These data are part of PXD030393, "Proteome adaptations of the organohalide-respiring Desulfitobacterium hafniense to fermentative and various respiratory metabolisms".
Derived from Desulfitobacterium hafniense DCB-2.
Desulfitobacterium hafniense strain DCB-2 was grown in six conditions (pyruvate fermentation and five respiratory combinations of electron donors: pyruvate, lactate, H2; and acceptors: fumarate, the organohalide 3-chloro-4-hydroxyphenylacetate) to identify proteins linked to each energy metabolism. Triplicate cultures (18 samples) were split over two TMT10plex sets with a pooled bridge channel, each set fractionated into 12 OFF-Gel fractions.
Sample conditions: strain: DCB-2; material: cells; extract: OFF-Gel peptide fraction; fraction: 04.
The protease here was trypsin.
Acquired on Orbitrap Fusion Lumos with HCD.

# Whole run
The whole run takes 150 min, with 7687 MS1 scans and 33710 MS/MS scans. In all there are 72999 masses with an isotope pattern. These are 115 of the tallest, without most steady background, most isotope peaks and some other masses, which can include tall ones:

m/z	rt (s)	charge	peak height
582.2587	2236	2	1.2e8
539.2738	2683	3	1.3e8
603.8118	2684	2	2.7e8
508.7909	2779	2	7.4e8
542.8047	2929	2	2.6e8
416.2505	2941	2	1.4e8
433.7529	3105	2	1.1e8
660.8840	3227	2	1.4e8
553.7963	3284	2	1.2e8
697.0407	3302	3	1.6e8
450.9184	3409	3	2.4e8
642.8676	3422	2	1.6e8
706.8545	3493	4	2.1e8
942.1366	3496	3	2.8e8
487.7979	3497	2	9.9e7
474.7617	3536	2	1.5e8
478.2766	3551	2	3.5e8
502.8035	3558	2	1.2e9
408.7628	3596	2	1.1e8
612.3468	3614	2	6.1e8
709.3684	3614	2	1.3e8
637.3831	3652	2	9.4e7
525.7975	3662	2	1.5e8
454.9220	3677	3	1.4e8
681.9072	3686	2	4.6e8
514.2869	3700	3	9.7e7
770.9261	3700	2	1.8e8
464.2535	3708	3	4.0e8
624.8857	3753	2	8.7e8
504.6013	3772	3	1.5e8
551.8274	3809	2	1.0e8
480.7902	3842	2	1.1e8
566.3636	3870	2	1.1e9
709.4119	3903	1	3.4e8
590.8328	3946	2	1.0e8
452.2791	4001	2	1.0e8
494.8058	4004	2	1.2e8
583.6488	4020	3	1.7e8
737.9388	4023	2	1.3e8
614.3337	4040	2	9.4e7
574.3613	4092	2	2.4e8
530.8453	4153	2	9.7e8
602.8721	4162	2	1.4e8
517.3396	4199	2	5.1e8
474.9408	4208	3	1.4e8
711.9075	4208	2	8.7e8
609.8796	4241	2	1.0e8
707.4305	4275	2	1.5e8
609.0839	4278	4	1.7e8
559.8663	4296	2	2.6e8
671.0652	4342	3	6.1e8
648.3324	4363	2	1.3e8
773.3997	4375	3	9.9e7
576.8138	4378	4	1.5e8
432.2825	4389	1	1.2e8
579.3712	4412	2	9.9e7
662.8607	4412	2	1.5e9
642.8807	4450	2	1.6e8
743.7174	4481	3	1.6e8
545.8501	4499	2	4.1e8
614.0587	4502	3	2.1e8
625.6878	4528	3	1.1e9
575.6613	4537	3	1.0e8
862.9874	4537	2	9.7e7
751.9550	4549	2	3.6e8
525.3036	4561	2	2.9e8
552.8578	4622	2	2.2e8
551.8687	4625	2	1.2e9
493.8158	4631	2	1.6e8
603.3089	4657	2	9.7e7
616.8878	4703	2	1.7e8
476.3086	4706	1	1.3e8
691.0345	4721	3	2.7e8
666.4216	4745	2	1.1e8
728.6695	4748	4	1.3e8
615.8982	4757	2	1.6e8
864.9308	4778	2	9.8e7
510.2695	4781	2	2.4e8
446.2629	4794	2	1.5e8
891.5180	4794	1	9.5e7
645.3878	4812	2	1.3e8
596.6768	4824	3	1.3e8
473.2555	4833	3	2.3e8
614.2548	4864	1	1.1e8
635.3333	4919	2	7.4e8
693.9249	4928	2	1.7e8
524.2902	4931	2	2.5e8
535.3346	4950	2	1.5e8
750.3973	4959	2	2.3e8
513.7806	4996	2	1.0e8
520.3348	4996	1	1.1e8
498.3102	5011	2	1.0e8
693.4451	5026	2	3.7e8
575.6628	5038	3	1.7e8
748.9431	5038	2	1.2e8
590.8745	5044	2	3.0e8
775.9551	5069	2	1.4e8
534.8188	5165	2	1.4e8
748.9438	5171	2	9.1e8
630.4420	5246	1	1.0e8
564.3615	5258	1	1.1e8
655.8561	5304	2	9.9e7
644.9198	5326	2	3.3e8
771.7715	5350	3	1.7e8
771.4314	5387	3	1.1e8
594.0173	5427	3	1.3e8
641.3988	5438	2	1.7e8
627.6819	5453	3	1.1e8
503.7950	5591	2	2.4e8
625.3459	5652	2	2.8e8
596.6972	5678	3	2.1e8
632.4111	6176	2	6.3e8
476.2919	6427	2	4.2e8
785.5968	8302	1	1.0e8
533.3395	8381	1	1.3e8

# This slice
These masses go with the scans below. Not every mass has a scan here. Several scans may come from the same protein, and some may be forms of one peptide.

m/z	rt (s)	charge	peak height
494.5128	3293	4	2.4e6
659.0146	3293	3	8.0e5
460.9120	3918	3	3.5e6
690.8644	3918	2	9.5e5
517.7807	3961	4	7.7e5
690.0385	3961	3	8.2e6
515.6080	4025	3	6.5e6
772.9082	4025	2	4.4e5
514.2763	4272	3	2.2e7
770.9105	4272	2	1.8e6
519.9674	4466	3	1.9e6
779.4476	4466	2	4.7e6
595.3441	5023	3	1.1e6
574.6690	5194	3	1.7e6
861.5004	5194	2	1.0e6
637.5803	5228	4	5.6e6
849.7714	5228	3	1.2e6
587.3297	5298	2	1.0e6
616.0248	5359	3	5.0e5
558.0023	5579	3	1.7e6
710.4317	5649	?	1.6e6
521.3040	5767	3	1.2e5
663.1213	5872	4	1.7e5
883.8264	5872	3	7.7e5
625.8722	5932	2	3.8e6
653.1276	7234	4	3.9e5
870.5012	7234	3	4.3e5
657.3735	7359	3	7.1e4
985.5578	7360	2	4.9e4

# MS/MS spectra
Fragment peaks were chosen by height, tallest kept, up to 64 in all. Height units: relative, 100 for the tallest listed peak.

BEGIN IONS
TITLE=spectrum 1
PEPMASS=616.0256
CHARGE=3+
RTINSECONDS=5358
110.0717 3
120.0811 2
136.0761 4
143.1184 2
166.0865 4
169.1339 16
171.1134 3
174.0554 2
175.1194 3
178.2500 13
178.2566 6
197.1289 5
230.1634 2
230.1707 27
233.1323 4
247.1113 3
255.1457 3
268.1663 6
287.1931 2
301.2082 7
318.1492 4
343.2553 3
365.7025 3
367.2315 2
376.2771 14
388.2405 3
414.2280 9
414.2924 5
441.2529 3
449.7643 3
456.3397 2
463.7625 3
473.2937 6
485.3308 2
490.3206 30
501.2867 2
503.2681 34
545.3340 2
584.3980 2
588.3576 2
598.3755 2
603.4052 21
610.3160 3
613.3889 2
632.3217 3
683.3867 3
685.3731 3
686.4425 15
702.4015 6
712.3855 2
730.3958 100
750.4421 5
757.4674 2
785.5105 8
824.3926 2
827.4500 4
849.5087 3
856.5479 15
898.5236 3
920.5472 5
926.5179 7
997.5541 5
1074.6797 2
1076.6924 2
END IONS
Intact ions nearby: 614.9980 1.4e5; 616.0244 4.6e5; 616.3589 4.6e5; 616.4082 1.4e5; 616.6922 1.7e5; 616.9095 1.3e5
Shortlist:
* [TMT6plex]-ASDLNPVAVM[Oxidation]INK[TMT6plex] (99%)
Explained peaks: VA-CO internal = 143.1184 | PV-CO internal = 169.1339 | VA internal = 171.1134 | PV internal = 197.1289 | whole tag = 230.1707 | VM[Oxidation] internal = 247.1113 | PVA internal = 268.1663 | b1 = 301.2082 | AVM[Oxidation] internal = 318.1492 | y1 = 376.2771 | b2 = 388.2405 | y2-NH3 = 473.2937 | y2 = 490.3206 | b3 = 503.2681 | y3 = 603.4052 | y4-CH4SO = 686.4425 | a5 = 702.4015 | b5-H2O = 712.3855 | b5 = 730.3958 | y4 = 750.4421 | y5-CH4SO = 785.5105 | b6 = 827.4500 | y5 = 849.5087 | y6-CH4SO = 856.5479 | a7 = 898.5236 | y6 = 920.5472 | b7 = 926.5179 | b8 = 997.5541

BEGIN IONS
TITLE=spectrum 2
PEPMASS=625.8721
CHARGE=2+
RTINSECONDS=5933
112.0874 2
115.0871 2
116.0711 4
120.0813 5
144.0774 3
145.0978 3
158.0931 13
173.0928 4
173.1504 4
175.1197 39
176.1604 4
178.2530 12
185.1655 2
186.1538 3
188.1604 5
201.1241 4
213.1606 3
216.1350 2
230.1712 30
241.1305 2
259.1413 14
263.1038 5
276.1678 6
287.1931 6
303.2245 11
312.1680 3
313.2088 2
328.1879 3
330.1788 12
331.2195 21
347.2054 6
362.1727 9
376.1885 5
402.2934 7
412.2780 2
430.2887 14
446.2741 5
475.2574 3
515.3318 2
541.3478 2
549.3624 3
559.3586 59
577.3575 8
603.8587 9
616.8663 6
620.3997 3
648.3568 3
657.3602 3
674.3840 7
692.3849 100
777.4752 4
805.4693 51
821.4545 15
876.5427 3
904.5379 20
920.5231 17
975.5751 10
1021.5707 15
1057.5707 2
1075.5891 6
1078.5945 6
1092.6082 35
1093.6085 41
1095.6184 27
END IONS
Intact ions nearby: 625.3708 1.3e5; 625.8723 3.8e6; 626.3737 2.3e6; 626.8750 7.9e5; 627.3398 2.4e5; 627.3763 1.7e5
Shortlist:
* [TMT6plex]-TVFDLVATR (99%)
Explained peaks: R-NH3 immonium = 112.0874 | F immonium = 120.0813 | AT-CO internal = 145.0978 | y1-NH3 = 158.0931 | AT internal = 173.0928 | y1 = 175.1197 | LV-CO internal = 185.1655 | LV internal = 213.1606 | whole tag = 230.1712 | y2-NH3 = 259.1413 | FD internal = 263.1038 | y2 = 276.1678 | a1 = 303.2245 | DLV internal = 328.1879 | y3-NH3 = 330.1788 | b1 = 331.2195 | y3 = 347.2054 | VFD internal = 362.1727 | FDL internal = 376.1885 | a2 = 402.2934 | b2-H2O = 412.2780 | b2 = 430.2887 | y4 = 446.2741 | VFDL internal = 475.2574 | y5-H2O = 541.3478 | a3 = 549.3624 | y5 = 559.3586 | b3 = 577.3575 | p-H2O^2 = 616.8663 | y6-NH3 = 657.3602 | y6 = 674.3840 | b4 = 692.3849 | a5 = 777.4752 | b5 = 805.4693 | y7 = 821.4545 | a6 = 876.5427 | b6 = 904.5379 | y8 = 920.5231 | b7 = 975.5751

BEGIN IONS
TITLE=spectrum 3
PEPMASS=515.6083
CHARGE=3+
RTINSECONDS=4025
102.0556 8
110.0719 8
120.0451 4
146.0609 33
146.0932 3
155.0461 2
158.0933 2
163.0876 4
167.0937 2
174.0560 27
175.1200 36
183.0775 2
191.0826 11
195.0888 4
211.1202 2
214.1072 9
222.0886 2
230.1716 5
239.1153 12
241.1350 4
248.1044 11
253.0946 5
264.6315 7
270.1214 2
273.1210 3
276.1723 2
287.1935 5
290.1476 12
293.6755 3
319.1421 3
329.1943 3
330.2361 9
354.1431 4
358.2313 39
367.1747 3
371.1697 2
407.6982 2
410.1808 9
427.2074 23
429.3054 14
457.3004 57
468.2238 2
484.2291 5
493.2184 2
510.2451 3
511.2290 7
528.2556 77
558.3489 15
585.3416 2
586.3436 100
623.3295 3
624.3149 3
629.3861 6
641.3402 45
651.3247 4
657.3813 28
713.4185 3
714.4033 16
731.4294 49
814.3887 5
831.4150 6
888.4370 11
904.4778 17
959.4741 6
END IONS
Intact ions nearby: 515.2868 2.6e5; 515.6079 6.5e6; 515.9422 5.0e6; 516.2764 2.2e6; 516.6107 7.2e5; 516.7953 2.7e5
Shortlist:
* [TMT6plex]-GAVEAGW[Trp->Kynurenin]ITHDR (90%)
Explained peaks: E immonium = 102.0556 | H immonium = 110.0719 | y1-NH3 = 158.0933 | y1 = 175.1200 | TH-CO internal = 211.1202 | y3^2 = 214.1072 | whole tag = 230.1716 | TH internal = 239.1153 | GW[Trp->Kynurenin] internal = 248.1044 | HD internal = 253.0946 | y4^2 = 264.6315 | y2-NH3 = 273.1210 | b1 = 287.1935 | y2 = 290.1476 | AGW[Trp->Kynurenin] internal = 319.1421 | a2 = 330.2361 | THD internal = 354.1431 | b2 = 358.2313 | y6-NH3^2 = 407.6982 | y3-NH3 = 410.1808 | y3 = 427.2074 | a3 = 429.3054 | b3 = 457.3004 | y4-H2O = 510.2451 | y4-NH3 = 511.2290 | y4 = 528.2556 | a4 = 558.3489 | b4 = 586.3436 | y5-H2O = 623.3295 | y5-NH3 = 624.3149 | a5 = 629.3861 | y5 = 641.3402 | b5 = 657.3813 | b6 = 714.4033 | y6-NH3 = 814.3887 | y6 = 831.4150 | y7 = 888.4370 | b7 = 904.4778 | y8 = 959.4741

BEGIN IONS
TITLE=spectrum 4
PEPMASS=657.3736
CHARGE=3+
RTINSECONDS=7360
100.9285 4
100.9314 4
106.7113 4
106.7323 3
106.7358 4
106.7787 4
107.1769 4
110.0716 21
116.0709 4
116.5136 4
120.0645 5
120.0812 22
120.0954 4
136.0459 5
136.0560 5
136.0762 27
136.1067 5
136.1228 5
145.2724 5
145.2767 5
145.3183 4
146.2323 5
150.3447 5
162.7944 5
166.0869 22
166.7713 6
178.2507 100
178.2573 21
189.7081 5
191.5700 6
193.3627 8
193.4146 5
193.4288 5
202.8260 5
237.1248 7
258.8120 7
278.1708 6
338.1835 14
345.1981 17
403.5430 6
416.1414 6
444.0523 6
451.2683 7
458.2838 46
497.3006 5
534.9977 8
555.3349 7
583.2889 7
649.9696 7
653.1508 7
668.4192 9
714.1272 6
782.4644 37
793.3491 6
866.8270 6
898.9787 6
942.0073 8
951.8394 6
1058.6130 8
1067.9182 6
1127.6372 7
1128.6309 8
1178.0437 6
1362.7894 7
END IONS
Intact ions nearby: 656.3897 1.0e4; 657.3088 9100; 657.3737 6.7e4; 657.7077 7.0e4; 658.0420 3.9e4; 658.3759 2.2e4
Shortlist:
* [TMT6plex]-DLPINYLSLHPLQAF (99%)
Explained peaks: H immonium = 110.0716 | F immonium = 120.0812 | Y immonium = 136.0762 | y1 = 166.0869 | y2 = 237.1248 | SLH internal = 338.1835 | b1 = 345.1981 | LSLH internal = 451.2683 | b2 = 458.2838 | b3 = 555.3349 | b4 = 668.4192 | b5 = 782.4644 | b7 = 1058.6130 | b8-H2O = 1127.6372 | b8-H2O+i = 1128.6309

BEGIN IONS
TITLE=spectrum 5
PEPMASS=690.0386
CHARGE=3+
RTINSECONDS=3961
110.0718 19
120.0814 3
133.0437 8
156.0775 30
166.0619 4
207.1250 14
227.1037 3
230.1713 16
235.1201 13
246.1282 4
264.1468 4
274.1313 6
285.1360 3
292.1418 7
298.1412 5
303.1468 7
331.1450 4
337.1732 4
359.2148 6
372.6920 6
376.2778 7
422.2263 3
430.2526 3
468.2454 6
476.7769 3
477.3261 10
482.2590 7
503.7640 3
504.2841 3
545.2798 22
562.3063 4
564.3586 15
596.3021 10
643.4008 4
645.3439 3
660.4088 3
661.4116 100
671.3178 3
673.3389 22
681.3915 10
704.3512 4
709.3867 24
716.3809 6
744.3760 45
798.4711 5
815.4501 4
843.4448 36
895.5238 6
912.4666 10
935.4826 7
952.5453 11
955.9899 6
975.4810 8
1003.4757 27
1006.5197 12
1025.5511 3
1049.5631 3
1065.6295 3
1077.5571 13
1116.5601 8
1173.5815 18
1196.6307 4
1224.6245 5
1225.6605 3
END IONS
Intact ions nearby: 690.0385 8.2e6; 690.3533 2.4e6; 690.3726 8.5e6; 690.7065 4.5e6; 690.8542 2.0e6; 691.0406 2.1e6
Shortlist:
* [TMT6plex]-EADQAVC[Carbamidomethyl]IGPHPSTK[TMT6plex] (99%)
Explained peaks: H immonium = 110.0718 | C(cam) immonium = 133.0437 | PH-CO internal = 207.1250 | whole tag = 230.1713 | PH internal = 235.1201 | GPH internal = 292.1418 | AVC[Carbamidomethyl] internal = 331.1450 | b1 = 359.2148 | y1 = 376.2778 | b2 = 430.2526 | y7^2 = 476.7769 | y2 = 477.3261 | b3 = 545.2798 | y3 = 564.3586 | y4-H2O = 643.4008 | a4 = 645.3439 | y4 = 661.4116 | b4 = 673.3389 | b11^2 = 704.3512 | a5 = 716.3809 | b5 = 744.3760 | y5 = 798.4711 | a6 = 815.4501 | b6 = 843.4448 | y6 = 895.5238 | y7 = 952.5453 | a7 = 975.4810 | b7 = 1003.4757 | y8 = 1065.6295 | b8 = 1116.5601 | b9 = 1173.5815 | y9 = 1225.6605

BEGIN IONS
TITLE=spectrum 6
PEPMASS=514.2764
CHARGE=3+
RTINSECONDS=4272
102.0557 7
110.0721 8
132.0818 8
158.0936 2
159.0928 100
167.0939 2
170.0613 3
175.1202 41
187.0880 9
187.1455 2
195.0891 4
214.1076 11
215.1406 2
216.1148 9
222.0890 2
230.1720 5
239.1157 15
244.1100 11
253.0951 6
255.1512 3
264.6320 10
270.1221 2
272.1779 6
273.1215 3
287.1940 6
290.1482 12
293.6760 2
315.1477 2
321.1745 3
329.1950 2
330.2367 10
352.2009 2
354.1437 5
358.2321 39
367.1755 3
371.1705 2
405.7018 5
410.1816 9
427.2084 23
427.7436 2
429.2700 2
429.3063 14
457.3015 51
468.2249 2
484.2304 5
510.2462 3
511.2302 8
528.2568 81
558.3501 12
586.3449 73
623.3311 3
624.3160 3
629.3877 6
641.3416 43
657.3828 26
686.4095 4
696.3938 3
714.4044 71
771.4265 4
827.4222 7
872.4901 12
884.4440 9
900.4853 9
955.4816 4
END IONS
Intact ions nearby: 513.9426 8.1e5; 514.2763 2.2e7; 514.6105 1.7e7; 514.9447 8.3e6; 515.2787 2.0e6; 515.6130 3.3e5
Compared with scan 3, the neutral mass is about 4.00 Da lighter. Recurring here: scan 3's b6, y1, y2, y3, y3^2, y4, y4^2 and y5. Moved by the same mass: that scan's b7 to 900.4853, y6 to 827.4222, y7 to 884.4440, y8 to 955.4816.
Shortlist:
* [TMT6plex]-GAVEAGWITHDR (99%)
Explained peaks: E immonium = 102.0557 | H immonium = 110.0721 | y1-NH3 = 158.0936 | W immonium = 159.0928 | y1 = 175.1202 | IT-CO internal = 187.1455 | y3^2 = 214.1076 | IT internal = 215.1406 | GW-CO internal = 216.1148 | whole tag = 230.1720 | TH internal = 239.1157 | GW internal = 244.1100 | HD internal = 253.0951 | y4^2 = 264.6320 | y2-NH3 = 273.1215 | b1 = 287.1940 | y2 = 290.1482 | AGW internal = 315.1477 | y5^2 = 321.1745 | a2 = 330.2367 | ITH internal = 352.2009 | THD internal = 354.1437 | b2 = 358.2321 | y6-NH3^2 = 405.7018 | y3-NH3 = 410.1816 | y3 = 427.2084 | a3 = 429.3063 | b3 = 457.3015 | y4-H2O = 510.2462 | y4-NH3 = 511.2302 | y4 = 528.2568 | a4 = 558.3501 | b4 = 586.3449 | y5-H2O = 623.3311 | y5-NH3 = 624.3160 | a5 = 629.3877 | y5 = 641.3416 | b5 = 657.3828 | a6 = 686.4095 | b6-H2O = 696.3938 | b6 = 714.4044 | y6 = 827.4222 | a7 = 872.4901 | y7 = 884.4440 | b7 = 900.4853 | y8 = 955.4816

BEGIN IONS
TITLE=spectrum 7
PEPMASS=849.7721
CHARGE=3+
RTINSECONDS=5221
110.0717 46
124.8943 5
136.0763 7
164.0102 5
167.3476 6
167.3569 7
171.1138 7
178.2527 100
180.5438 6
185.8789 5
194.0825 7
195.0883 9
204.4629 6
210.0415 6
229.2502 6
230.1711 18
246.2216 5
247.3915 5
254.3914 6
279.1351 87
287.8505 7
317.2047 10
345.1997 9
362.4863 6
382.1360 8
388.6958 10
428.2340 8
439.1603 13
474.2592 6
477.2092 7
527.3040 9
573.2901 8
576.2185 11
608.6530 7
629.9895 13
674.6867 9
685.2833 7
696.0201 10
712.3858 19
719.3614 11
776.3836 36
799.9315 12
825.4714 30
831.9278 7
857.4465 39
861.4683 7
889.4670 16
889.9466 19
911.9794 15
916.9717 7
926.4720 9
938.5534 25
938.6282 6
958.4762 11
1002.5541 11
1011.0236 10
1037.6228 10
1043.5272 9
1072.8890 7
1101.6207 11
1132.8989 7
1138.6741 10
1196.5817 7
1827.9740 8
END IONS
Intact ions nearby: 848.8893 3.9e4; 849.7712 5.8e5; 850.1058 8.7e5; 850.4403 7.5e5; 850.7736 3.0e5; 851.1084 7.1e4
Shortlist:
* [TMT6plex]-DM[Oxidation]VQGILVTHGHEDHIGALPY (85%)
Explained peaks: H immonium = 110.0717 | Y immonium = 136.0763 | whole tag = 230.1711 | y2 = 279.1351 | a1 = 317.2047 | b1 = 345.1997 | HED internal = 382.1360 | b2-CH4SO = 428.2340 | GHED internal = 439.1603 | b3-CH4SO = 527.3040 | b3-H2O = 573.2901 | b5-CH4SO = 712.3858 | b4 = 719.3614 | b5 = 776.3836 | b6-CH4SO = 825.4714 | b13^2 = 831.9278 | a6 = 861.4683 | b6 = 889.4670 | b7-CH4SO = 938.5534 | b7 = 1002.5541 | b8-CH4SO = 1037.6228 | b8 = 1101.6207 | b9-CH4SO = 1138.6741

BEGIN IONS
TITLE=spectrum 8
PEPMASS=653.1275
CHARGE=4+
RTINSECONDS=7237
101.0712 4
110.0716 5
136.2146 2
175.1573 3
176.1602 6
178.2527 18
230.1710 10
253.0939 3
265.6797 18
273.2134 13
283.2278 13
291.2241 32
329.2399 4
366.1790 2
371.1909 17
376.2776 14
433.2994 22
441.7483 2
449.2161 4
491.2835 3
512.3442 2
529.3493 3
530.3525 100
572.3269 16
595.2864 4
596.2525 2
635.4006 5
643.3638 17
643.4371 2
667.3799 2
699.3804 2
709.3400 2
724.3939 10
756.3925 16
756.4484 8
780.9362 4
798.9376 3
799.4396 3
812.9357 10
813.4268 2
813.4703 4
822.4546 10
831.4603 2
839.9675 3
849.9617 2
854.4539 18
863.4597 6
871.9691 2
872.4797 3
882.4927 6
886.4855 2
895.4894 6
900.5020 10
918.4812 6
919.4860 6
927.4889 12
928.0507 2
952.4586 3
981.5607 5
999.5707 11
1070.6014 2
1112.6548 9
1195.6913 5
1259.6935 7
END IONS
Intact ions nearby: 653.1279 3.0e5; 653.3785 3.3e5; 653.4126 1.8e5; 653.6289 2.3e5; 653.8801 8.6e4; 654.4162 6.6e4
Shortlist:
* [TMT6plex]-VQDAIGSVLM[Oxidation]HDLTQIIPGK[TMT6plex] (99%)
Explained peaks: Q immonium = 101.0712 | H immonium = 110.0716 | whole tag = 230.1710 | HD internal = 253.0939 | y3^2 = 265.6797 | b1 = 329.2399 | HDL internal = 366.1790 | y1 = 376.2776 | y2 = 433.2994 | y3-H2O = 512.3442 | y3 = 530.3525 | b3 = 572.3269 | b4 = 643.3638 | y4 = 643.4371 | b12^2 = 756.3925 | b5 = 756.4484 | b13^2 = 812.9357 | b6 = 813.4703 | b14-H2O^2 = 854.4539 | b14^2 = 863.4597 | b7-H2O = 882.4927 | b7 = 900.5020 | b15-H2O^2 = 918.4812 | b15^2 = 927.4889 | b8-H2O = 981.5607 | b8 = 999.5707 | b9 = 1112.6548 | b10-CH4SO = 1195.6913 | b10 = 1259.6935

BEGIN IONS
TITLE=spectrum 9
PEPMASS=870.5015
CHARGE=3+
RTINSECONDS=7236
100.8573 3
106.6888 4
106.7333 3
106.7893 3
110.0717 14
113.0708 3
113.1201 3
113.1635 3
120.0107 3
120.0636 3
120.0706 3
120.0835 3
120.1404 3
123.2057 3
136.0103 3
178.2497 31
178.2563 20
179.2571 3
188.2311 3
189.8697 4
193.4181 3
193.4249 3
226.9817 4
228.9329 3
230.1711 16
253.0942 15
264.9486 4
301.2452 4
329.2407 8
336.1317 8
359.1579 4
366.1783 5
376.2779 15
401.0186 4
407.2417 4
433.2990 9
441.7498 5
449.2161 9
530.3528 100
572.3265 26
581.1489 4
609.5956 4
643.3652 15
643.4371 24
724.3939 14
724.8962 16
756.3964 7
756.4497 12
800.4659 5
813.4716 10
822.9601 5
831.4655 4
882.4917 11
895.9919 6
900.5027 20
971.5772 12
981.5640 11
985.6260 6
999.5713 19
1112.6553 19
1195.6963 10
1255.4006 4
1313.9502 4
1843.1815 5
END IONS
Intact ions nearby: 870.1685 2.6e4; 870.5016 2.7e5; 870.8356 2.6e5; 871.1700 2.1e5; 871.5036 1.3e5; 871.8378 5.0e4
Same neutral mass as scan 8, at another charge and at about the same time. Shared peaks include scan 8's b7, b8, b9, b12^2, y1, y2, y3 and y4.
Shortlist:
* [TMT6plex]-VQDAIGSVLM[Oxidation]HDLTQIIPGK[TMT6plex] (99%)
Explained peaks: H immonium = 110.0717 | whole tag = 230.1711 | HD internal = 253.0942 | a1 = 301.2452 | b1 = 329.2407 | HDL internal = 366.1783 | y1 = 376.2779 | y2 = 433.2990 | y3 = 530.3528 | b3 = 572.3265 | b4 = 643.3652 | y4 = 643.4371 | b12^2 = 756.3964 | b5 = 756.4497 | b6 = 813.4716 | b7-H2O = 882.4917 | b7 = 900.5027 | a8 = 971.5772 | b8-H2O = 981.5640 | y7 = 985.6260 | b8 = 999.5713 | b9 = 1112.6553 | b10-CH4SO = 1195.6963

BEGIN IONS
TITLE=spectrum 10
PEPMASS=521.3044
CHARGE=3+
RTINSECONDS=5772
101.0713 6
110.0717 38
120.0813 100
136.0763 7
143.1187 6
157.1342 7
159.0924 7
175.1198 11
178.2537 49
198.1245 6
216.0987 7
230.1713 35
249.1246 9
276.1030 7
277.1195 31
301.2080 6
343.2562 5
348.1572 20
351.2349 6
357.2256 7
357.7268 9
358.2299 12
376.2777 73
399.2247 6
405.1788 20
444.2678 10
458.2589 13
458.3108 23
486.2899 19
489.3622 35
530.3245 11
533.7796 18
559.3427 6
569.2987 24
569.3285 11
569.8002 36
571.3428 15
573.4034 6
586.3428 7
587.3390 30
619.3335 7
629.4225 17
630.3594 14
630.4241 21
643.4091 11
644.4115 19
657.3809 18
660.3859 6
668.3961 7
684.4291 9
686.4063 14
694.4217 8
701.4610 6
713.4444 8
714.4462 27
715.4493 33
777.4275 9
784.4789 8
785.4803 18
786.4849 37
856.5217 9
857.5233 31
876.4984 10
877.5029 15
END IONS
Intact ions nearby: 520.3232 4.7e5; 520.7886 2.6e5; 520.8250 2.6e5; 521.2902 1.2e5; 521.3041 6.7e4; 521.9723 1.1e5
Shortlist:
* [TMT6plex]-AGQTVVFGDGLLR (99%)
Explained peaks: Q immonium = 101.0713 | F immonium = 120.0813 | y1 = 175.1198 | whole tag = 230.1713 | b1 = 301.2080 | b2 = 358.2299 | DGLL internal = 399.2247 | y4 = 458.3108 | b3 = 486.2899 | a4 = 559.3427 | b4-H2O = 569.3285 | b4 = 587.3390 | y6 = 630.3594 | b5-H2O = 668.3961 | b5 = 686.4063 | y7 = 777.4275 | b6 = 785.4803 | y8 = 876.4984

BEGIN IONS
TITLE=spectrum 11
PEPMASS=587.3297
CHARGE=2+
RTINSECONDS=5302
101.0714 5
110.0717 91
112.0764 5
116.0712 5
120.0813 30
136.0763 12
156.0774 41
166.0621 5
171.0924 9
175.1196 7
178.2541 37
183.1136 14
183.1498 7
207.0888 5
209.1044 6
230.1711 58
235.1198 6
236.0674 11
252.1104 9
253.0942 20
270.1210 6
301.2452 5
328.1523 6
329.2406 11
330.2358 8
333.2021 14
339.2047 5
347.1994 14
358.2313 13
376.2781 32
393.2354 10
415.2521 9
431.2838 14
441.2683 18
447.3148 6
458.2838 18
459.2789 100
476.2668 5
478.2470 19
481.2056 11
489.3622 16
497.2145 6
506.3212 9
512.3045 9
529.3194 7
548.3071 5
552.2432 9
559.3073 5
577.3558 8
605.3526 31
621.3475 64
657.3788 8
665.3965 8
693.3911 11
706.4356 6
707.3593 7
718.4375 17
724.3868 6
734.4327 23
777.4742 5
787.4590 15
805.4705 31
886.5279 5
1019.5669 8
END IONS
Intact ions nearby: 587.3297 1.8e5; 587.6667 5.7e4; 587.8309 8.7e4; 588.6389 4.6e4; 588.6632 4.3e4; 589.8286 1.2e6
Shortlist:
* [TMT6plex]-VEFLSVNH (99%)
Explained peaks: H immonium = 110.0717 | F immonium = 120.0813 | y1 = 156.0774 | whole tag = 230.1711 | y2-H2O = 252.1104 | y2-NH3 = 253.0942 | y2 = 270.1210 | a1 = 301.2452 | b1 = 329.2406 | b2 = 458.2838 | a3 = 577.3558 | b3 = 605.3526 | b4 = 718.4375 | a5 = 777.4742 | b5-H2O = 787.4590 | b5 = 805.4705 | b6-H2O = 886.5279

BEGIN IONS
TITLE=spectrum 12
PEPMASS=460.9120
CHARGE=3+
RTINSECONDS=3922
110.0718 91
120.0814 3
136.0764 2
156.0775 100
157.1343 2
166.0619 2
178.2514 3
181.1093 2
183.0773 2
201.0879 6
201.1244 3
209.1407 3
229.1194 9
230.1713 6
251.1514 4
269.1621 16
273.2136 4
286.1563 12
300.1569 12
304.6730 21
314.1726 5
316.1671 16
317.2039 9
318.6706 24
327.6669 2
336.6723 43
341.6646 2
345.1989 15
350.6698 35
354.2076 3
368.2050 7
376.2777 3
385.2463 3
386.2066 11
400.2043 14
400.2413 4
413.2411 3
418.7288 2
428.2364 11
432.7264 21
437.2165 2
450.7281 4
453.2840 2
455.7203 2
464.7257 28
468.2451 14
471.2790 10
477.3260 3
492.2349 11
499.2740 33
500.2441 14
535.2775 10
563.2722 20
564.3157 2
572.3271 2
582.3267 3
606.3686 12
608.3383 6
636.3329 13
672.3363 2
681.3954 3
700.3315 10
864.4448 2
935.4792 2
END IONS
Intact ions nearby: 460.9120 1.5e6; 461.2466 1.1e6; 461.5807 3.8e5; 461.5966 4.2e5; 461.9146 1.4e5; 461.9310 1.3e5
Shortlist:
* [TMT6plex]-DM[Oxidation]AHVEAIIH (99%)
Explained peaks: H immonium = 110.0718 | y1 = 156.0775 | EA-H2O internal = 183.0773 | EA internal = 201.0879 | VE-CO internal = 201.1244 | VE internal = 229.1194 | whole tag = 230.1713 | y2-H2O = 251.1514 | y2 = 269.1621 | VEA internal = 300.1569 | EAI internal = 314.1726 | a1 = 317.2039 | b4-H2O^2 = 341.6646 | b1 = 345.1989 | b4^2 = 350.6698 | b5^2 = 400.2043 | VEAI internal = 413.2411 | b2-CH4SO = 428.2364 | AHVE internal = 437.2165 | y4 = 453.2840 | b6-H2O^2 = 455.7203 | b6^2 = 464.7257 | b2 = 492.2349 | b3-CH4SO = 499.2740 | b7^2 = 500.2441 | a3 = 535.2775 | b3 = 563.2722 | y5-H2O = 564.3157 | y5 = 582.3267 | b4-CH4SO = 636.3329 | a4 = 672.3363 | y6 = 681.3954 | b4 = 700.3315 | b6-CH4SO = 864.4448 | b7-CH4SO = 935.4792

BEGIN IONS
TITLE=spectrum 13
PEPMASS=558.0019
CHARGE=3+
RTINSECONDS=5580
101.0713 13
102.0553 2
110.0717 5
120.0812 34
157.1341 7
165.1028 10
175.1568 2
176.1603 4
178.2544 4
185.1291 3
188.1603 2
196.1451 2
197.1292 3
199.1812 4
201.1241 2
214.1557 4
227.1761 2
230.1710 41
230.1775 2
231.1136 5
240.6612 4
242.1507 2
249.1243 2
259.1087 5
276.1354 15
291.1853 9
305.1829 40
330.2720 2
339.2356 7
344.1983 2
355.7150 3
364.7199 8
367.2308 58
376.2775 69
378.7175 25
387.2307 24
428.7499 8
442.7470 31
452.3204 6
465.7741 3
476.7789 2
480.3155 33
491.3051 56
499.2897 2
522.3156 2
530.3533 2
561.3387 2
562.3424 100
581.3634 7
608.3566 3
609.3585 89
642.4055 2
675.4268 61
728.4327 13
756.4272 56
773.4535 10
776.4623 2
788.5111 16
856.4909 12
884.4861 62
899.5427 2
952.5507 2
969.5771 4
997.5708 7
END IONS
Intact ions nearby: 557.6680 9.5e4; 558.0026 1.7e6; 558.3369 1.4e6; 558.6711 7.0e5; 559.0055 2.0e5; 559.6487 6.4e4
Shortlist:
* [TMT6plex]-HIEFQILADK[TMT6plex] (99%)
Explained peaks: Q immonium = 101.0713 | E immonium = 102.0553 | H immonium = 110.0717 | F immonium = 120.0812 | LA-CO internal = 157.1341 | LA internal = 185.1291 | IL-CO internal = 199.1812 | QI-CO internal = 214.1557 | IL internal = 227.1761 | whole tag = 230.1710 | b2^2 = 240.6612 | QI internal = 242.1507 | FQ internal = 276.1354 | b3^2 = 305.1829 | a1 = 339.2356 | b1 = 367.2308 | y1 = 376.2775 | b4^2 = 378.7175 | b5^2 = 442.7470 | a2 = 452.3204 | b2 = 480.3155 | y2 = 491.3051 | b6^2 = 499.2897 | y3 = 562.3424 | a3 = 581.3634 | b3 = 609.3585 | y4 = 675.4268 | a4 = 728.4327 | b4 = 756.4272 | y5 = 788.5111 | a5 = 856.4909 | b5 = 884.4861 | y6-NH3 = 899.5427 | a6 = 969.5771 | b6 = 997.5708

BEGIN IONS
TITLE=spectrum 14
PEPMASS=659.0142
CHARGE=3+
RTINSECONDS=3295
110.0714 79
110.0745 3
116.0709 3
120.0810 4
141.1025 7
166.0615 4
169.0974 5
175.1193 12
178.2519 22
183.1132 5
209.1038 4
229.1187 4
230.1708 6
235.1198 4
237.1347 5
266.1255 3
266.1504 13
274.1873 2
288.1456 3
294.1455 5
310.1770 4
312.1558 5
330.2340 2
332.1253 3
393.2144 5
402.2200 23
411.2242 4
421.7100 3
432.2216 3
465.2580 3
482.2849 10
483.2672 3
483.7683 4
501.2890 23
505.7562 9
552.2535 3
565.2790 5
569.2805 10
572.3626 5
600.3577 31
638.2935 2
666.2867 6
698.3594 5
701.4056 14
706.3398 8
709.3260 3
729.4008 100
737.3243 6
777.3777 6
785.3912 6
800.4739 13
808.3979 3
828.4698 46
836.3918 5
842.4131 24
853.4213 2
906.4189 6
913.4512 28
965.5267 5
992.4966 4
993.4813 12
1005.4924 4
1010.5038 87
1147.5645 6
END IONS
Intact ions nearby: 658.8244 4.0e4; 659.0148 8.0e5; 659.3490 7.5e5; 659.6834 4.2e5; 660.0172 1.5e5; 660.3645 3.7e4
Shortlist:
* [TMT6plex]-GDVVEVHPAGSSEHAVR (99%)
Explained peaks: H immonium = 110.0714 | PA-CO internal = 141.1025 | PA internal = 169.0974 | y1 = 175.1193 | HA internal = 209.1038 | VE internal = 229.1187 | whole tag = 230.1708 | HP internal = 235.1198 | VH internal = 237.1347 | y2 = 274.1873 | b2 = 402.2200 | y8^2 = 421.7100 | y4-NH3 = 465.2580 | y4 = 482.2849 | b7^2 = 483.2672 | b7^2+i = 483.7683 | b3 = 501.2890 | y10^2 = 505.7562 | y11-H2O^2 = 565.2790 | a4 = 572.3626 | b4 = 600.3577 | y6 = 698.3594 | a5 = 701.4056 | b5 = 729.4008 | y7 = 785.3912 | a6 = 800.4739 | b6 = 828.4698 | y8 = 842.4131 | y9 = 913.4512 | b7 = 965.5267 | y10-H2O = 992.4966 | y10-NH3 = 993.4813 | y10 = 1010.5038 | y11 = 1147.5645

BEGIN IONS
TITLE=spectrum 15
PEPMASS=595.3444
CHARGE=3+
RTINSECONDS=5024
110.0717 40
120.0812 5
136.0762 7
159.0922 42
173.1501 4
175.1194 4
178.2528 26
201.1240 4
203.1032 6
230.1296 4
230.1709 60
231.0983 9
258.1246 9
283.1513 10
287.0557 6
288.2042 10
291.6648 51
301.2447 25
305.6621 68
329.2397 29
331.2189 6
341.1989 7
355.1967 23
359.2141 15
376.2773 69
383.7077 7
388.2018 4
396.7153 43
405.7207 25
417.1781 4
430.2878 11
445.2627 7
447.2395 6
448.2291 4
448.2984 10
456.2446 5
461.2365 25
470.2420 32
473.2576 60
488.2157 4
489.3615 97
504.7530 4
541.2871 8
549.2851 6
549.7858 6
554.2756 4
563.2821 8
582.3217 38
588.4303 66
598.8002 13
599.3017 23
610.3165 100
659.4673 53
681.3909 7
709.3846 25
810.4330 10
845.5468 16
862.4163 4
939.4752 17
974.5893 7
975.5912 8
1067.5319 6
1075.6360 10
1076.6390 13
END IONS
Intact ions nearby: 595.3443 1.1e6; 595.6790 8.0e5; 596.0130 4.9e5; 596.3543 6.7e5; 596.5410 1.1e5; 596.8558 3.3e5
Shortlist:
* [TMT6plex]-ENHVTEWAVLK[TMT6plex] (99%)
Explained peaks: H immonium = 110.0717 | W immonium = 159.0922 | VT internal = 201.1240 | TE-CO internal = 203.1032 | WA-CO internal = 230.1296 | whole tag = 230.1709 | TE internal = 231.0983 | WA internal = 258.1246 | b3^2 = 305.6621 | a1 = 331.2189 | b4^2 = 355.1967 | b1 = 359.2141 | y1 = 376.2773 | b5-H2O^2 = 396.7153 | b5^2 = 405.7207 | TEW internal = 417.1781 | a2 = 445.2627 | b6-H2O^2 = 461.2365 | b6^2 = 470.2420 | b2 = 473.2576 | TEWA internal = 488.2157 | y2 = 489.3615 | b7-H2O^2 = 554.2756 | b7^2 = 563.2821 | a3 = 582.3217 | y3 = 588.4303 | b8^2 = 598.8002 | b3 = 610.3165 | y4 = 659.4673 | a4 = 681.3909 | b4 = 709.3846 | b5 = 810.4330 | y5 = 845.5468 | b6 = 939.4752 | y6 = 974.5893 | y6+i = 975.5912 | y7 = 1075.6360

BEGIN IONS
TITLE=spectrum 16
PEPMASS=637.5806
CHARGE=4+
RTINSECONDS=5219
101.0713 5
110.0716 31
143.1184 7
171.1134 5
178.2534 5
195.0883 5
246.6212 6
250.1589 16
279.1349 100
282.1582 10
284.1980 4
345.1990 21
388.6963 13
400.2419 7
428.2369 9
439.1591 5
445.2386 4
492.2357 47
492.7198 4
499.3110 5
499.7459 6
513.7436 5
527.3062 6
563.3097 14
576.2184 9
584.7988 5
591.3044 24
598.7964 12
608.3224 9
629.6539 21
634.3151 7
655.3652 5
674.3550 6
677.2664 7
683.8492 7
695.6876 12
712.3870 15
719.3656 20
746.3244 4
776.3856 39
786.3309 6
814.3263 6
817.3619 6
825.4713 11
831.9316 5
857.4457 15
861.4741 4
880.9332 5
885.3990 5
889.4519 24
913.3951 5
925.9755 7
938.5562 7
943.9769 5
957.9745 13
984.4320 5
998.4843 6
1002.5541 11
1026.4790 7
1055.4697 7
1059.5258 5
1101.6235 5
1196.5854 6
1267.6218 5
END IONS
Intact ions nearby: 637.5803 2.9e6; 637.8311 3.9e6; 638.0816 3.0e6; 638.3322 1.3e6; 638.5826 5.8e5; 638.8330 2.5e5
The same neutral mass as scan 7, in a different charge state and at about the same time. Recurring here: scan 7's b1, b4, b5, b7, b8, b13^2 and y2.
Shortlist:
* [TMT6plex]-DM[Oxidation]VQGILVTHGHEDHIGALPY (99%)
Explained peaks: Q immonium = 101.0713 | H immonium = 110.0716 | GI-CO internal = 143.1184 | GI internal = 171.1134 | HG internal = 195.0883 | y2 = 279.1349 | GIL internal = 284.1980 | b1 = 345.1990 | b2-CH4SO = 428.2369 | GHED internal = 439.1591 | b2 = 492.2357 | b3-CH4SO = 527.3062 | a3 = 563.3097 | b3 = 591.3044 | b4-CH4SO = 655.3652 | b17^3 = 695.6876 | b5-CH4SO = 712.3870 | b4 = 719.3656 | b5 = 776.3856 | b6-CH4SO = 825.4713 | b13^2 = 831.9316 | b14-NH3^2 = 880.9332 | b14^2 = 889.4519 | b7-CH4SO = 938.5562 | b15^2 = 957.9745 | b7 = 1002.5541 | b8 = 1101.6235

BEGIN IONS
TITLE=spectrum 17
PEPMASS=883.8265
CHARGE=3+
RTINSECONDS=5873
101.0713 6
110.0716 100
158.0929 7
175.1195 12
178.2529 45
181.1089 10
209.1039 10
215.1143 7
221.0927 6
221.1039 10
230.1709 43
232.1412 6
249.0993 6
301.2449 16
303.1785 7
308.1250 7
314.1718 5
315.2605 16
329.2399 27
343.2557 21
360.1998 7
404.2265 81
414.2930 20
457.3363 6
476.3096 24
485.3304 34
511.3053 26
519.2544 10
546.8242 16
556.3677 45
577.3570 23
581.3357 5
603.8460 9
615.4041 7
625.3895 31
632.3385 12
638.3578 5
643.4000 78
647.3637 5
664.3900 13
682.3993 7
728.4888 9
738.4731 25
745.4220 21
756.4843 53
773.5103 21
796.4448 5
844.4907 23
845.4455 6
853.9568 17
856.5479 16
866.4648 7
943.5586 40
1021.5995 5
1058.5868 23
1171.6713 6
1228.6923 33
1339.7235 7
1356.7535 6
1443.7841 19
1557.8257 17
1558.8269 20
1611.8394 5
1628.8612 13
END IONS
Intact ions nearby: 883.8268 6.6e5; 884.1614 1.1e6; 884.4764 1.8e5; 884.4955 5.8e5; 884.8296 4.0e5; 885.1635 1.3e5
Shortlist:
* [TMT6plex]-IAAASLQHANSQGLDVVIIDTAGR (99%)
Explained peaks: Q immonium = 101.0713 | H immonium = 110.0716 | y1-NH3 = 158.0929 | y1 = 175.1195 | HA-CO internal = 181.1089 | HA internal = 209.1039 | y2-NH3 = 215.1143 | whole tag = 230.1709 | y2 = 232.1412 | y3 = 303.1785 | DVV internal = 314.1718 | a1 = 315.2605 | b1 = 343.2557 | y4 = 404.2265 | b2 = 414.2930 | a3 = 457.3363 | b3 = 485.3304 | b8^2 = 511.3053 | y5 = 519.2544 | b9^2 = 546.8242 | b4 = 556.3677 | b10^2 = 603.8460 | a5 = 615.4041 | b5-H2O = 625.3895 | y6 = 632.3385 | b11-H2O^2 = 638.3578 | b5 = 643.4000 | b11^2 = 647.3637 | a6 = 728.4888 | b6-H2O = 738.4731 | y7 = 745.4220 | b6 = 756.4843 | b14^2 = 796.4448 | y8 = 844.4907 | b15-NH3^2 = 845.4455 | b15^2 = 853.9568 | y9 = 943.5586 | b8 = 1021.5995 | y10 = 1058.5868 | y11 = 1171.6713 | y12 = 1228.6923 | y13-NH3 = 1339.7235 | y13 = 1356.7535 | y14 = 1443.7841 | y15 = 1557.8257 | y15+i = 1558.8269 | y16-NH3 = 1611.8394 | y16 = 1628.8612

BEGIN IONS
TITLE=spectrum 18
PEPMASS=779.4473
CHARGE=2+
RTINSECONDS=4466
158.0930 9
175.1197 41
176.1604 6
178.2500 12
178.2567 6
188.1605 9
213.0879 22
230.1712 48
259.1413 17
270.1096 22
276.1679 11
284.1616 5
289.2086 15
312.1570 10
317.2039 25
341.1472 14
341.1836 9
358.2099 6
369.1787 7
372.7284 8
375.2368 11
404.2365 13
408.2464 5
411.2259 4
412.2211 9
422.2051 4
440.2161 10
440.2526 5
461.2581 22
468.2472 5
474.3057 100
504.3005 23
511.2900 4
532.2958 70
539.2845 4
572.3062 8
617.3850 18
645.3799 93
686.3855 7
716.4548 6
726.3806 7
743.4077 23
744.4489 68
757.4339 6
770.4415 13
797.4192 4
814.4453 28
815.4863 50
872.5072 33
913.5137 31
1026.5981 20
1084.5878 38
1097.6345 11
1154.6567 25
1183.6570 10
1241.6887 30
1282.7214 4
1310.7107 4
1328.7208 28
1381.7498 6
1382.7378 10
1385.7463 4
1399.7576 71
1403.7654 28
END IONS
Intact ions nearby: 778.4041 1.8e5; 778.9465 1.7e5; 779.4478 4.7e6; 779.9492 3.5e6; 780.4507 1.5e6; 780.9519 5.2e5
Shortlist:
* [TMT6plex]-SSGAIVAGPDVVTR (99%)
Explained peaks: y1-NH3 = 158.0930 | y1 = 175.1197 | PD internal = 213.0879 | whole tag = 230.1712 | y2-NH3 = 259.1413 | GPD internal = 270.1096 | y2 = 276.1679 | a1 = 289.2086 | PDV internal = 312.1570 | b1 = 317.2039 | AGPD internal = 341.1472 | y3-NH3 = 358.2099 | GPDV internal = 369.1787 | y3 = 375.2368 | b2 = 404.2365 | PDVV internal = 411.2259 | b3 = 461.2581 | y4 = 474.3057 | a4 = 504.3005 | b4 = 532.2958 | y5-NH3 = 572.3062 | a5 = 617.3850 | b5 = 645.3799 | y6 = 686.3855 | a6 = 716.4548 | y7-NH3 = 726.3806 | y7 = 743.4077 | b6 = 744.4489 | p-H2O^2 = 770.4415 | y8-NH3 = 797.4192 | y8 = 814.4453 | b7 = 815.4863 | b8 = 872.5072 | y9 = 913.5137 | y10 = 1026.5981 | b10 = 1084.5878 | y11 = 1097.6345 | y12 = 1154.6567 | b11 = 1183.6570 | y13 = 1241.6887 | b12 = 1282.7214

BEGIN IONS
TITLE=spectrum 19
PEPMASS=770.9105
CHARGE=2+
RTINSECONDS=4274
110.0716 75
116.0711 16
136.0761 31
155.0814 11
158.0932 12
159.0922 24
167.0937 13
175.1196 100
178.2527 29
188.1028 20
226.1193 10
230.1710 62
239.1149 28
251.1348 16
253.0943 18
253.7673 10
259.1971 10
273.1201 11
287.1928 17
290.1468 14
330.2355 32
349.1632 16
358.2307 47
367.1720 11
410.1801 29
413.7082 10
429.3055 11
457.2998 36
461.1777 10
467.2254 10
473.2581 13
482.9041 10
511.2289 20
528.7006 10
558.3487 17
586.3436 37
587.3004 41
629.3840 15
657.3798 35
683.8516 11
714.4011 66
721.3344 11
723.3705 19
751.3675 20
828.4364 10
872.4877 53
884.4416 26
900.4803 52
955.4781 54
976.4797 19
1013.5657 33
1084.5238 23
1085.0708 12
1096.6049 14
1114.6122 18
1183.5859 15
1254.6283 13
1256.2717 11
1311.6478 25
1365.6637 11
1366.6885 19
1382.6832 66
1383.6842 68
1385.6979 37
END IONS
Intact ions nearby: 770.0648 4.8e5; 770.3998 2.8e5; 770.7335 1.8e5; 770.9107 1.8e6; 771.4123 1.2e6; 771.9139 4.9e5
The same neutral mass as scan 6, in a different charge state and at about the same time. The peaks in common include that scan's b4, b5, b6, b7, y1, y2, y7 and y8.
Shortlist:
* [TMT6plex]-GAVEAGWITHDR (99%)
Explained peaks: H immonium = 110.0716 | y1-NH3 = 158.0932 | W immonium = 159.0922 | y1 = 175.1196 | whole tag = 230.1710 | TH internal = 239.1149 | HD internal = 253.0943 | a1 = 259.1971 | y2-NH3 = 273.1201 | b1 = 287.1928 | y2 = 290.1468 | a2 = 330.2355 | b2 = 358.2307 | y3-NH3 = 410.1801 | a3 = 429.3055 | b3 = 457.2998 | ITHD internal = 467.2254 | y4-NH3 = 511.2289 | a4 = 558.3487 | b4 = 586.3436 | a5 = 629.3840 | b5 = 657.3798 | b11^2 = 683.8516 | b6 = 714.4011 | a7 = 872.4877 | y7 = 884.4416 | b7 = 900.4803 | y8 = 955.4781 | b8 = 1013.5657 | y9 = 1084.5238 | b9-H2O = 1096.6049 | b9 = 1114.6122 | y10 = 1183.5859 | y11 = 1254.6283 | b11 = 1366.6885

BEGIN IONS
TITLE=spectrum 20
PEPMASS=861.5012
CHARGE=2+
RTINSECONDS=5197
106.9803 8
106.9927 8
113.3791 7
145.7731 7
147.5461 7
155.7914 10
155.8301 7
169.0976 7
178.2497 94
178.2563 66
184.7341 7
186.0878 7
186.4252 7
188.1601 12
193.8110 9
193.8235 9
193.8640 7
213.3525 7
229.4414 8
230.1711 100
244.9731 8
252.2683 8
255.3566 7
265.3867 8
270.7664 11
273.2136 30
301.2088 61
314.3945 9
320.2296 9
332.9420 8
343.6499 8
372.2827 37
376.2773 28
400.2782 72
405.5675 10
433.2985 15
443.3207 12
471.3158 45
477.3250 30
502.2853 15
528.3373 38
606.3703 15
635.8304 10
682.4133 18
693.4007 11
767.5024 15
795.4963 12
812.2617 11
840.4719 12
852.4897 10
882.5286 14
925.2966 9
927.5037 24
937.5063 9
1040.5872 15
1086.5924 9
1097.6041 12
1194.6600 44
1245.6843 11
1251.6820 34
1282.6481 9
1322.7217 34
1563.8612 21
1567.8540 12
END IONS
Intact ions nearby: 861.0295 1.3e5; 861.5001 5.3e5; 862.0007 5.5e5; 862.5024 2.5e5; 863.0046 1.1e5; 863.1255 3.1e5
Shortlist:
* [TMT6plex]-AVAGPGLSFSETK[TMT6plex] (99%)
Explained peaks: whole tag = 230.1711 | a1 = 273.2136 | b1 = 301.2088 | a2 = 372.2827 | y1 = 376.2773 | b2 = 400.2782 | a3 = 443.3207 | b3 = 471.3158 | y2 = 477.3250 | b4 = 528.3373 | y3 = 606.3703 | b6 = 682.4133 | y4 = 693.4007 | a7 = 767.5024 | b7 = 795.4963 | y5 = 840.4719 | p-H2O^2 = 852.4897 | b8 = 882.5286 | y6 = 927.5037 | y7 = 1040.5872 | y8 = 1097.6041 | y9 = 1194.6600 | b11 = 1245.6843 | y10 = 1251.6820 | y11 = 1322.7217

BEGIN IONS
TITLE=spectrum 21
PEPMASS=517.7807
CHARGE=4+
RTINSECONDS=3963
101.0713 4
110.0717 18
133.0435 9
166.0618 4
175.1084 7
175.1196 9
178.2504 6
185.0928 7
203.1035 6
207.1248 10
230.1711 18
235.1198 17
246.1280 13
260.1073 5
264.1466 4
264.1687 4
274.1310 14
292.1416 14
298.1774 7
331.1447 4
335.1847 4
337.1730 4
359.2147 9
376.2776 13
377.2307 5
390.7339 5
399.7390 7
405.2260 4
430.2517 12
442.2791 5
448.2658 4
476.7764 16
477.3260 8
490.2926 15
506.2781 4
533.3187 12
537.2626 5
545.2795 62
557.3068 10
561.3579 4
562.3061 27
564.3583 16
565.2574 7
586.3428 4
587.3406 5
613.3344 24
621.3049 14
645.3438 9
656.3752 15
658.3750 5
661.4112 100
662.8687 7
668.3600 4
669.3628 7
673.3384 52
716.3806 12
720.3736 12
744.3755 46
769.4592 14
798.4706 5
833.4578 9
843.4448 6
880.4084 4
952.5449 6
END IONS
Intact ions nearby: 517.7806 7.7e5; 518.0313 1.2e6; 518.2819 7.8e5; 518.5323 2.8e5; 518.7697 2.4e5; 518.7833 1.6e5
Same neutral mass as scan 5, at another charge and at about the same time. Recurring here: scan 5's b6, y1, y2, y3, y4, y5, y7 and y7^2.
Shortlist:
* [TMT6plex]-EADQAVC[Carbamidomethyl]IGPHPSTK[TMT6plex] (99%)
Explained peaks: Q immonium = 101.0713 | H immonium = 110.0717 | C(cam) immonium = 133.0435 | PS internal = 185.0928 | PH-CO internal = 207.1248 | whole tag = 230.1711 | PH internal = 235.1198 | VC[Carbamidomethyl] internal = 260.1073 | GPH internal = 292.1416 | AVC[Carbamidomethyl] internal = 331.1447 | b1 = 359.2147 | y1 = 376.2776 | y5-H2O^2 = 390.7339 | y5^2 = 399.7390 | IGPH internal = 405.2260 | b2 = 430.2517 | y6^2 = 448.2658 | y7^2 = 476.7764 | y2 = 477.3260 | y8^2 = 533.3187 | b3 = 545.2795 | y3 = 564.3583 | y9^2 = 613.3344 | a4 = 645.3438 | y4 = 661.4112 | y10^2 = 662.8687 | b4 = 673.3384 | a5 = 716.3806 | b5 = 744.3755 | y5 = 798.4706 | b6 = 843.4448 | y7 = 952.5449

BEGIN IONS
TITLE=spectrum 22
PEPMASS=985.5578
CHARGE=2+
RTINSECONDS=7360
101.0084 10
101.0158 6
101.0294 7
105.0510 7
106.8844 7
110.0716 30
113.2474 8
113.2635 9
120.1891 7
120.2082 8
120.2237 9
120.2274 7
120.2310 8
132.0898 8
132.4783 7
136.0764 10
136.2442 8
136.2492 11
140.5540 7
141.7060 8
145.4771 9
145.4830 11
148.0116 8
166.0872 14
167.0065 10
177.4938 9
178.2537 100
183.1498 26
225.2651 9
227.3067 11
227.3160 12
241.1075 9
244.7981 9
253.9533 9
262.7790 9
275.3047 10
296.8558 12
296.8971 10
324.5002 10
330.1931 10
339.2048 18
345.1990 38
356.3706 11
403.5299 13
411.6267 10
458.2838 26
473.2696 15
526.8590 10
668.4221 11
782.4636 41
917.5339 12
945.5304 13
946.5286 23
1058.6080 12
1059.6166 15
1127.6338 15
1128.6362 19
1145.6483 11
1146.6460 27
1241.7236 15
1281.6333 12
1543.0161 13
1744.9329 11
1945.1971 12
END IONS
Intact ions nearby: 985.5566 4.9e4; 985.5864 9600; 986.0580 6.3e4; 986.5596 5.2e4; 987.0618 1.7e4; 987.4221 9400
Same neutral mass as scan 4, in a different charge state and at about the same time. The peaks in common include that scan's b1, b2, b4, b5, b7 and y1.
Shortlist:
* [TMT6plex]-DLPINYLSLHPLQAF (99%)
Explained peaks: H immonium = 110.0716 | Y immonium = 136.0764 | y1 = 166.0872 | PLQ internal = 339.2048 | b1 = 345.1990 | b2 = 458.2838 | b4 = 668.4221 | b5 = 782.4636 | a6 = 917.5339 | b6 = 945.5304 | b7 = 1058.6080 | b7+i = 1059.6166 | b8-H2O = 1127.6338 | b8-H2O+i = 1128.6362 | b8 = 1145.6483

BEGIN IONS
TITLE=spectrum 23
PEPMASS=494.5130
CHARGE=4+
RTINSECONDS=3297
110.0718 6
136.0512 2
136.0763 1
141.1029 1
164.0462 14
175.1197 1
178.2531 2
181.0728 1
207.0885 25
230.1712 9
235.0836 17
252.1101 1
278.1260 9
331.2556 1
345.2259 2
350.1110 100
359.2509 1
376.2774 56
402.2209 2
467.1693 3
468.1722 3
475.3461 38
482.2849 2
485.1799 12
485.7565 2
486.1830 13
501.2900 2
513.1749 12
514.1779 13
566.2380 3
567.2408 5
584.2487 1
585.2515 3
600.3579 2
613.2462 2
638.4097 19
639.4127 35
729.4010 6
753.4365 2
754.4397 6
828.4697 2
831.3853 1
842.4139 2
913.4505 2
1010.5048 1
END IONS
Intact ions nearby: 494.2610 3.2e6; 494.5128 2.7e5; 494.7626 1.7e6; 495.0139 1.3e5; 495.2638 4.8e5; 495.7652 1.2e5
The same neutral mass as scan 14, at another charge and at about the same time. The peaks in common include that scan's b4, b5, b6, y1, y4, y8, y9 and y10.
Shortlist:
* [TMT6plex]-GDVVEVHPAGSSEHAVR (90%)
Explained peaks: H immonium = 110.0718 | y1 = 175.1197 | whole tag = 230.1712 | y3 = 345.2259 | b2 = 402.2209 | y4 = 482.2849 | b3 = 501.2900 | b4 = 600.3579 | b5 = 729.4010 | b6 = 828.4697 | y8 = 842.4139 | y9 = 913.4505 | y10 = 1010.5048

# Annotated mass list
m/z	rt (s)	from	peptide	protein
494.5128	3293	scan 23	[TMT6plex]-GDVVEVHPAGSSEHAVR	uvrB
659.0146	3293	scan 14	[TMT6plex]-GDVVEVHPAGSSEHAVR	uvrB
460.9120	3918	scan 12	[TMT6plex]-DM[Oxidation]AHVEAIIH	ffh
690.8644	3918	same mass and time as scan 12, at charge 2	[TMT6plex]-DM[Oxidation]AHVEAIIH	ffh
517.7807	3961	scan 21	[TMT6plex]-EADQAVC[Carbamidomethyl]IGPHPSTK[TMT6plex]	Biotin carboxylase (B8FQ64)
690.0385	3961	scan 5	[TMT6plex]-EADQAVC[Carbamidomethyl]IGPHPSTK[TMT6plex]	Biotin carboxylase (B8FQ64)
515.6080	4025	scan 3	[TMT6plex]-GAVEAGW[Trp->Kynurenin]ITHDR	Electron transfer flavoprotein alpha/beta-subunit (B8FX80)
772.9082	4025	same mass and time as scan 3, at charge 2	[TMT6plex]-GAVEAGW[Trp->Kynurenin]ITHDR	Electron transfer flavoprotein alpha/beta-subunit (B8FX80)
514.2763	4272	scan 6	[TMT6plex]-GAVEAGWITHDR	Electron transfer flavoprotein alpha/beta-subunit (B8FX80)
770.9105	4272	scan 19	[TMT6plex]-GAVEAGWITHDR	Electron transfer flavoprotein alpha/beta-subunit (B8FX80)
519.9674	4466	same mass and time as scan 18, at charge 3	[TMT6plex]-SSGAIVAGPDVVTR	rnj
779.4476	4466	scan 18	[TMT6plex]-SSGAIVAGPDVVTR	rnj
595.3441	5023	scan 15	[TMT6plex]-ENHVTEWAVLK[TMT6plex]	rnj
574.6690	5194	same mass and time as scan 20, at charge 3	[TMT6plex]-AVAGPGLSFSETK[TMT6plex]	Molybdopterin molybdenumtransferase (B8FWH4)
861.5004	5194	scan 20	[TMT6plex]-AVAGPGLSFSETK[TMT6plex]	Molybdopterin molybdenumtransferase (B8FWH4)
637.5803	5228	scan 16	[TMT6plex]-DM[Oxidation]VQGILVTHGHEDHIGALPY	rnj
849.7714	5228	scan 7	[TMT6plex]-DM[Oxidation]VQGILVTHGHEDHIGALPY	rnj
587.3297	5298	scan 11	[TMT6plex]-VEFLSVNH	rnj
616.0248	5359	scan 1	[TMT6plex]-ASDLNPVAVM[Oxidation]INK[TMT6plex]	DUF1156 domain-containing protein (B8FV57)
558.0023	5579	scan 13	[TMT6plex]-HIEFQILADK[TMT6plex]	Biotin carboxylase (B8FQ64)
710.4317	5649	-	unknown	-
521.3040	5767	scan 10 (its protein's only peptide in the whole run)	[TMT6plex]-AGQTVVFGDGLLR	queA (rests on one peptide)
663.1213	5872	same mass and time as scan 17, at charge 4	[TMT6plex]-IAAASLQHANSQGLDVVIIDTAGR	ffh
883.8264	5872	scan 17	[TMT6plex]-IAAASLQHANSQGLDVVIIDTAGR	ffh
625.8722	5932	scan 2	[TMT6plex]-TVFDLVATR	Molybdopterin molybdenumtransferase (B8FWH4)
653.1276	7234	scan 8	[TMT6plex]-VQDAIGSVLM[Oxidation]HDLTQIIPGK[TMT6plex]	Molybdopterin molybdenumtransferase (B8FWH4)
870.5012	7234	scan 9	[TMT6plex]-VQDAIGSVLM[Oxidation]HDLTQIIPGK[TMT6plex]	Molybdopterin molybdenumtransferase (B8FWH4)
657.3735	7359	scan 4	[TMT6plex]-DLPINYLSLHPLQAF	NAD-dependent glycerol-3-phosphate dehydrogenase domain protein (B8FZD9)
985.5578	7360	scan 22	[TMT6plex]-DLPINYLSLHPLQAF	NAD-dependent glycerol-3-phosphate dehydrogenase domain protein (B8FZD9)

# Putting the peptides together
- Scans 2, 8, 9 and 20: 3 peptides of Molybdopterin molybdenumtransferase (Dhaf_2761, B8FWH4). These scans cover residues 6-25, 75-87 and 296-304 of its 340 residues.
- Scans 5, 13 and 21: 2 peptides of Biotin carboxylase (Dhaf_3507, B8FQ64). These scans cover residues 44-58 and 208-217 of its 448 residues.
- Scans 7, 11, 15, 16 and 18: 4 peptides of Ribonuclease J (rnj, B8FQY7). These scans cover residues 63-83, 132-139, 474-487 and 515-525 of its 554 residues.
- Scans 12 and 17: 2 peptides of Signal recognition particle protein (ffh, B8FRL7). These scans cover residues 169-192 and 367-376 of its 453 residues.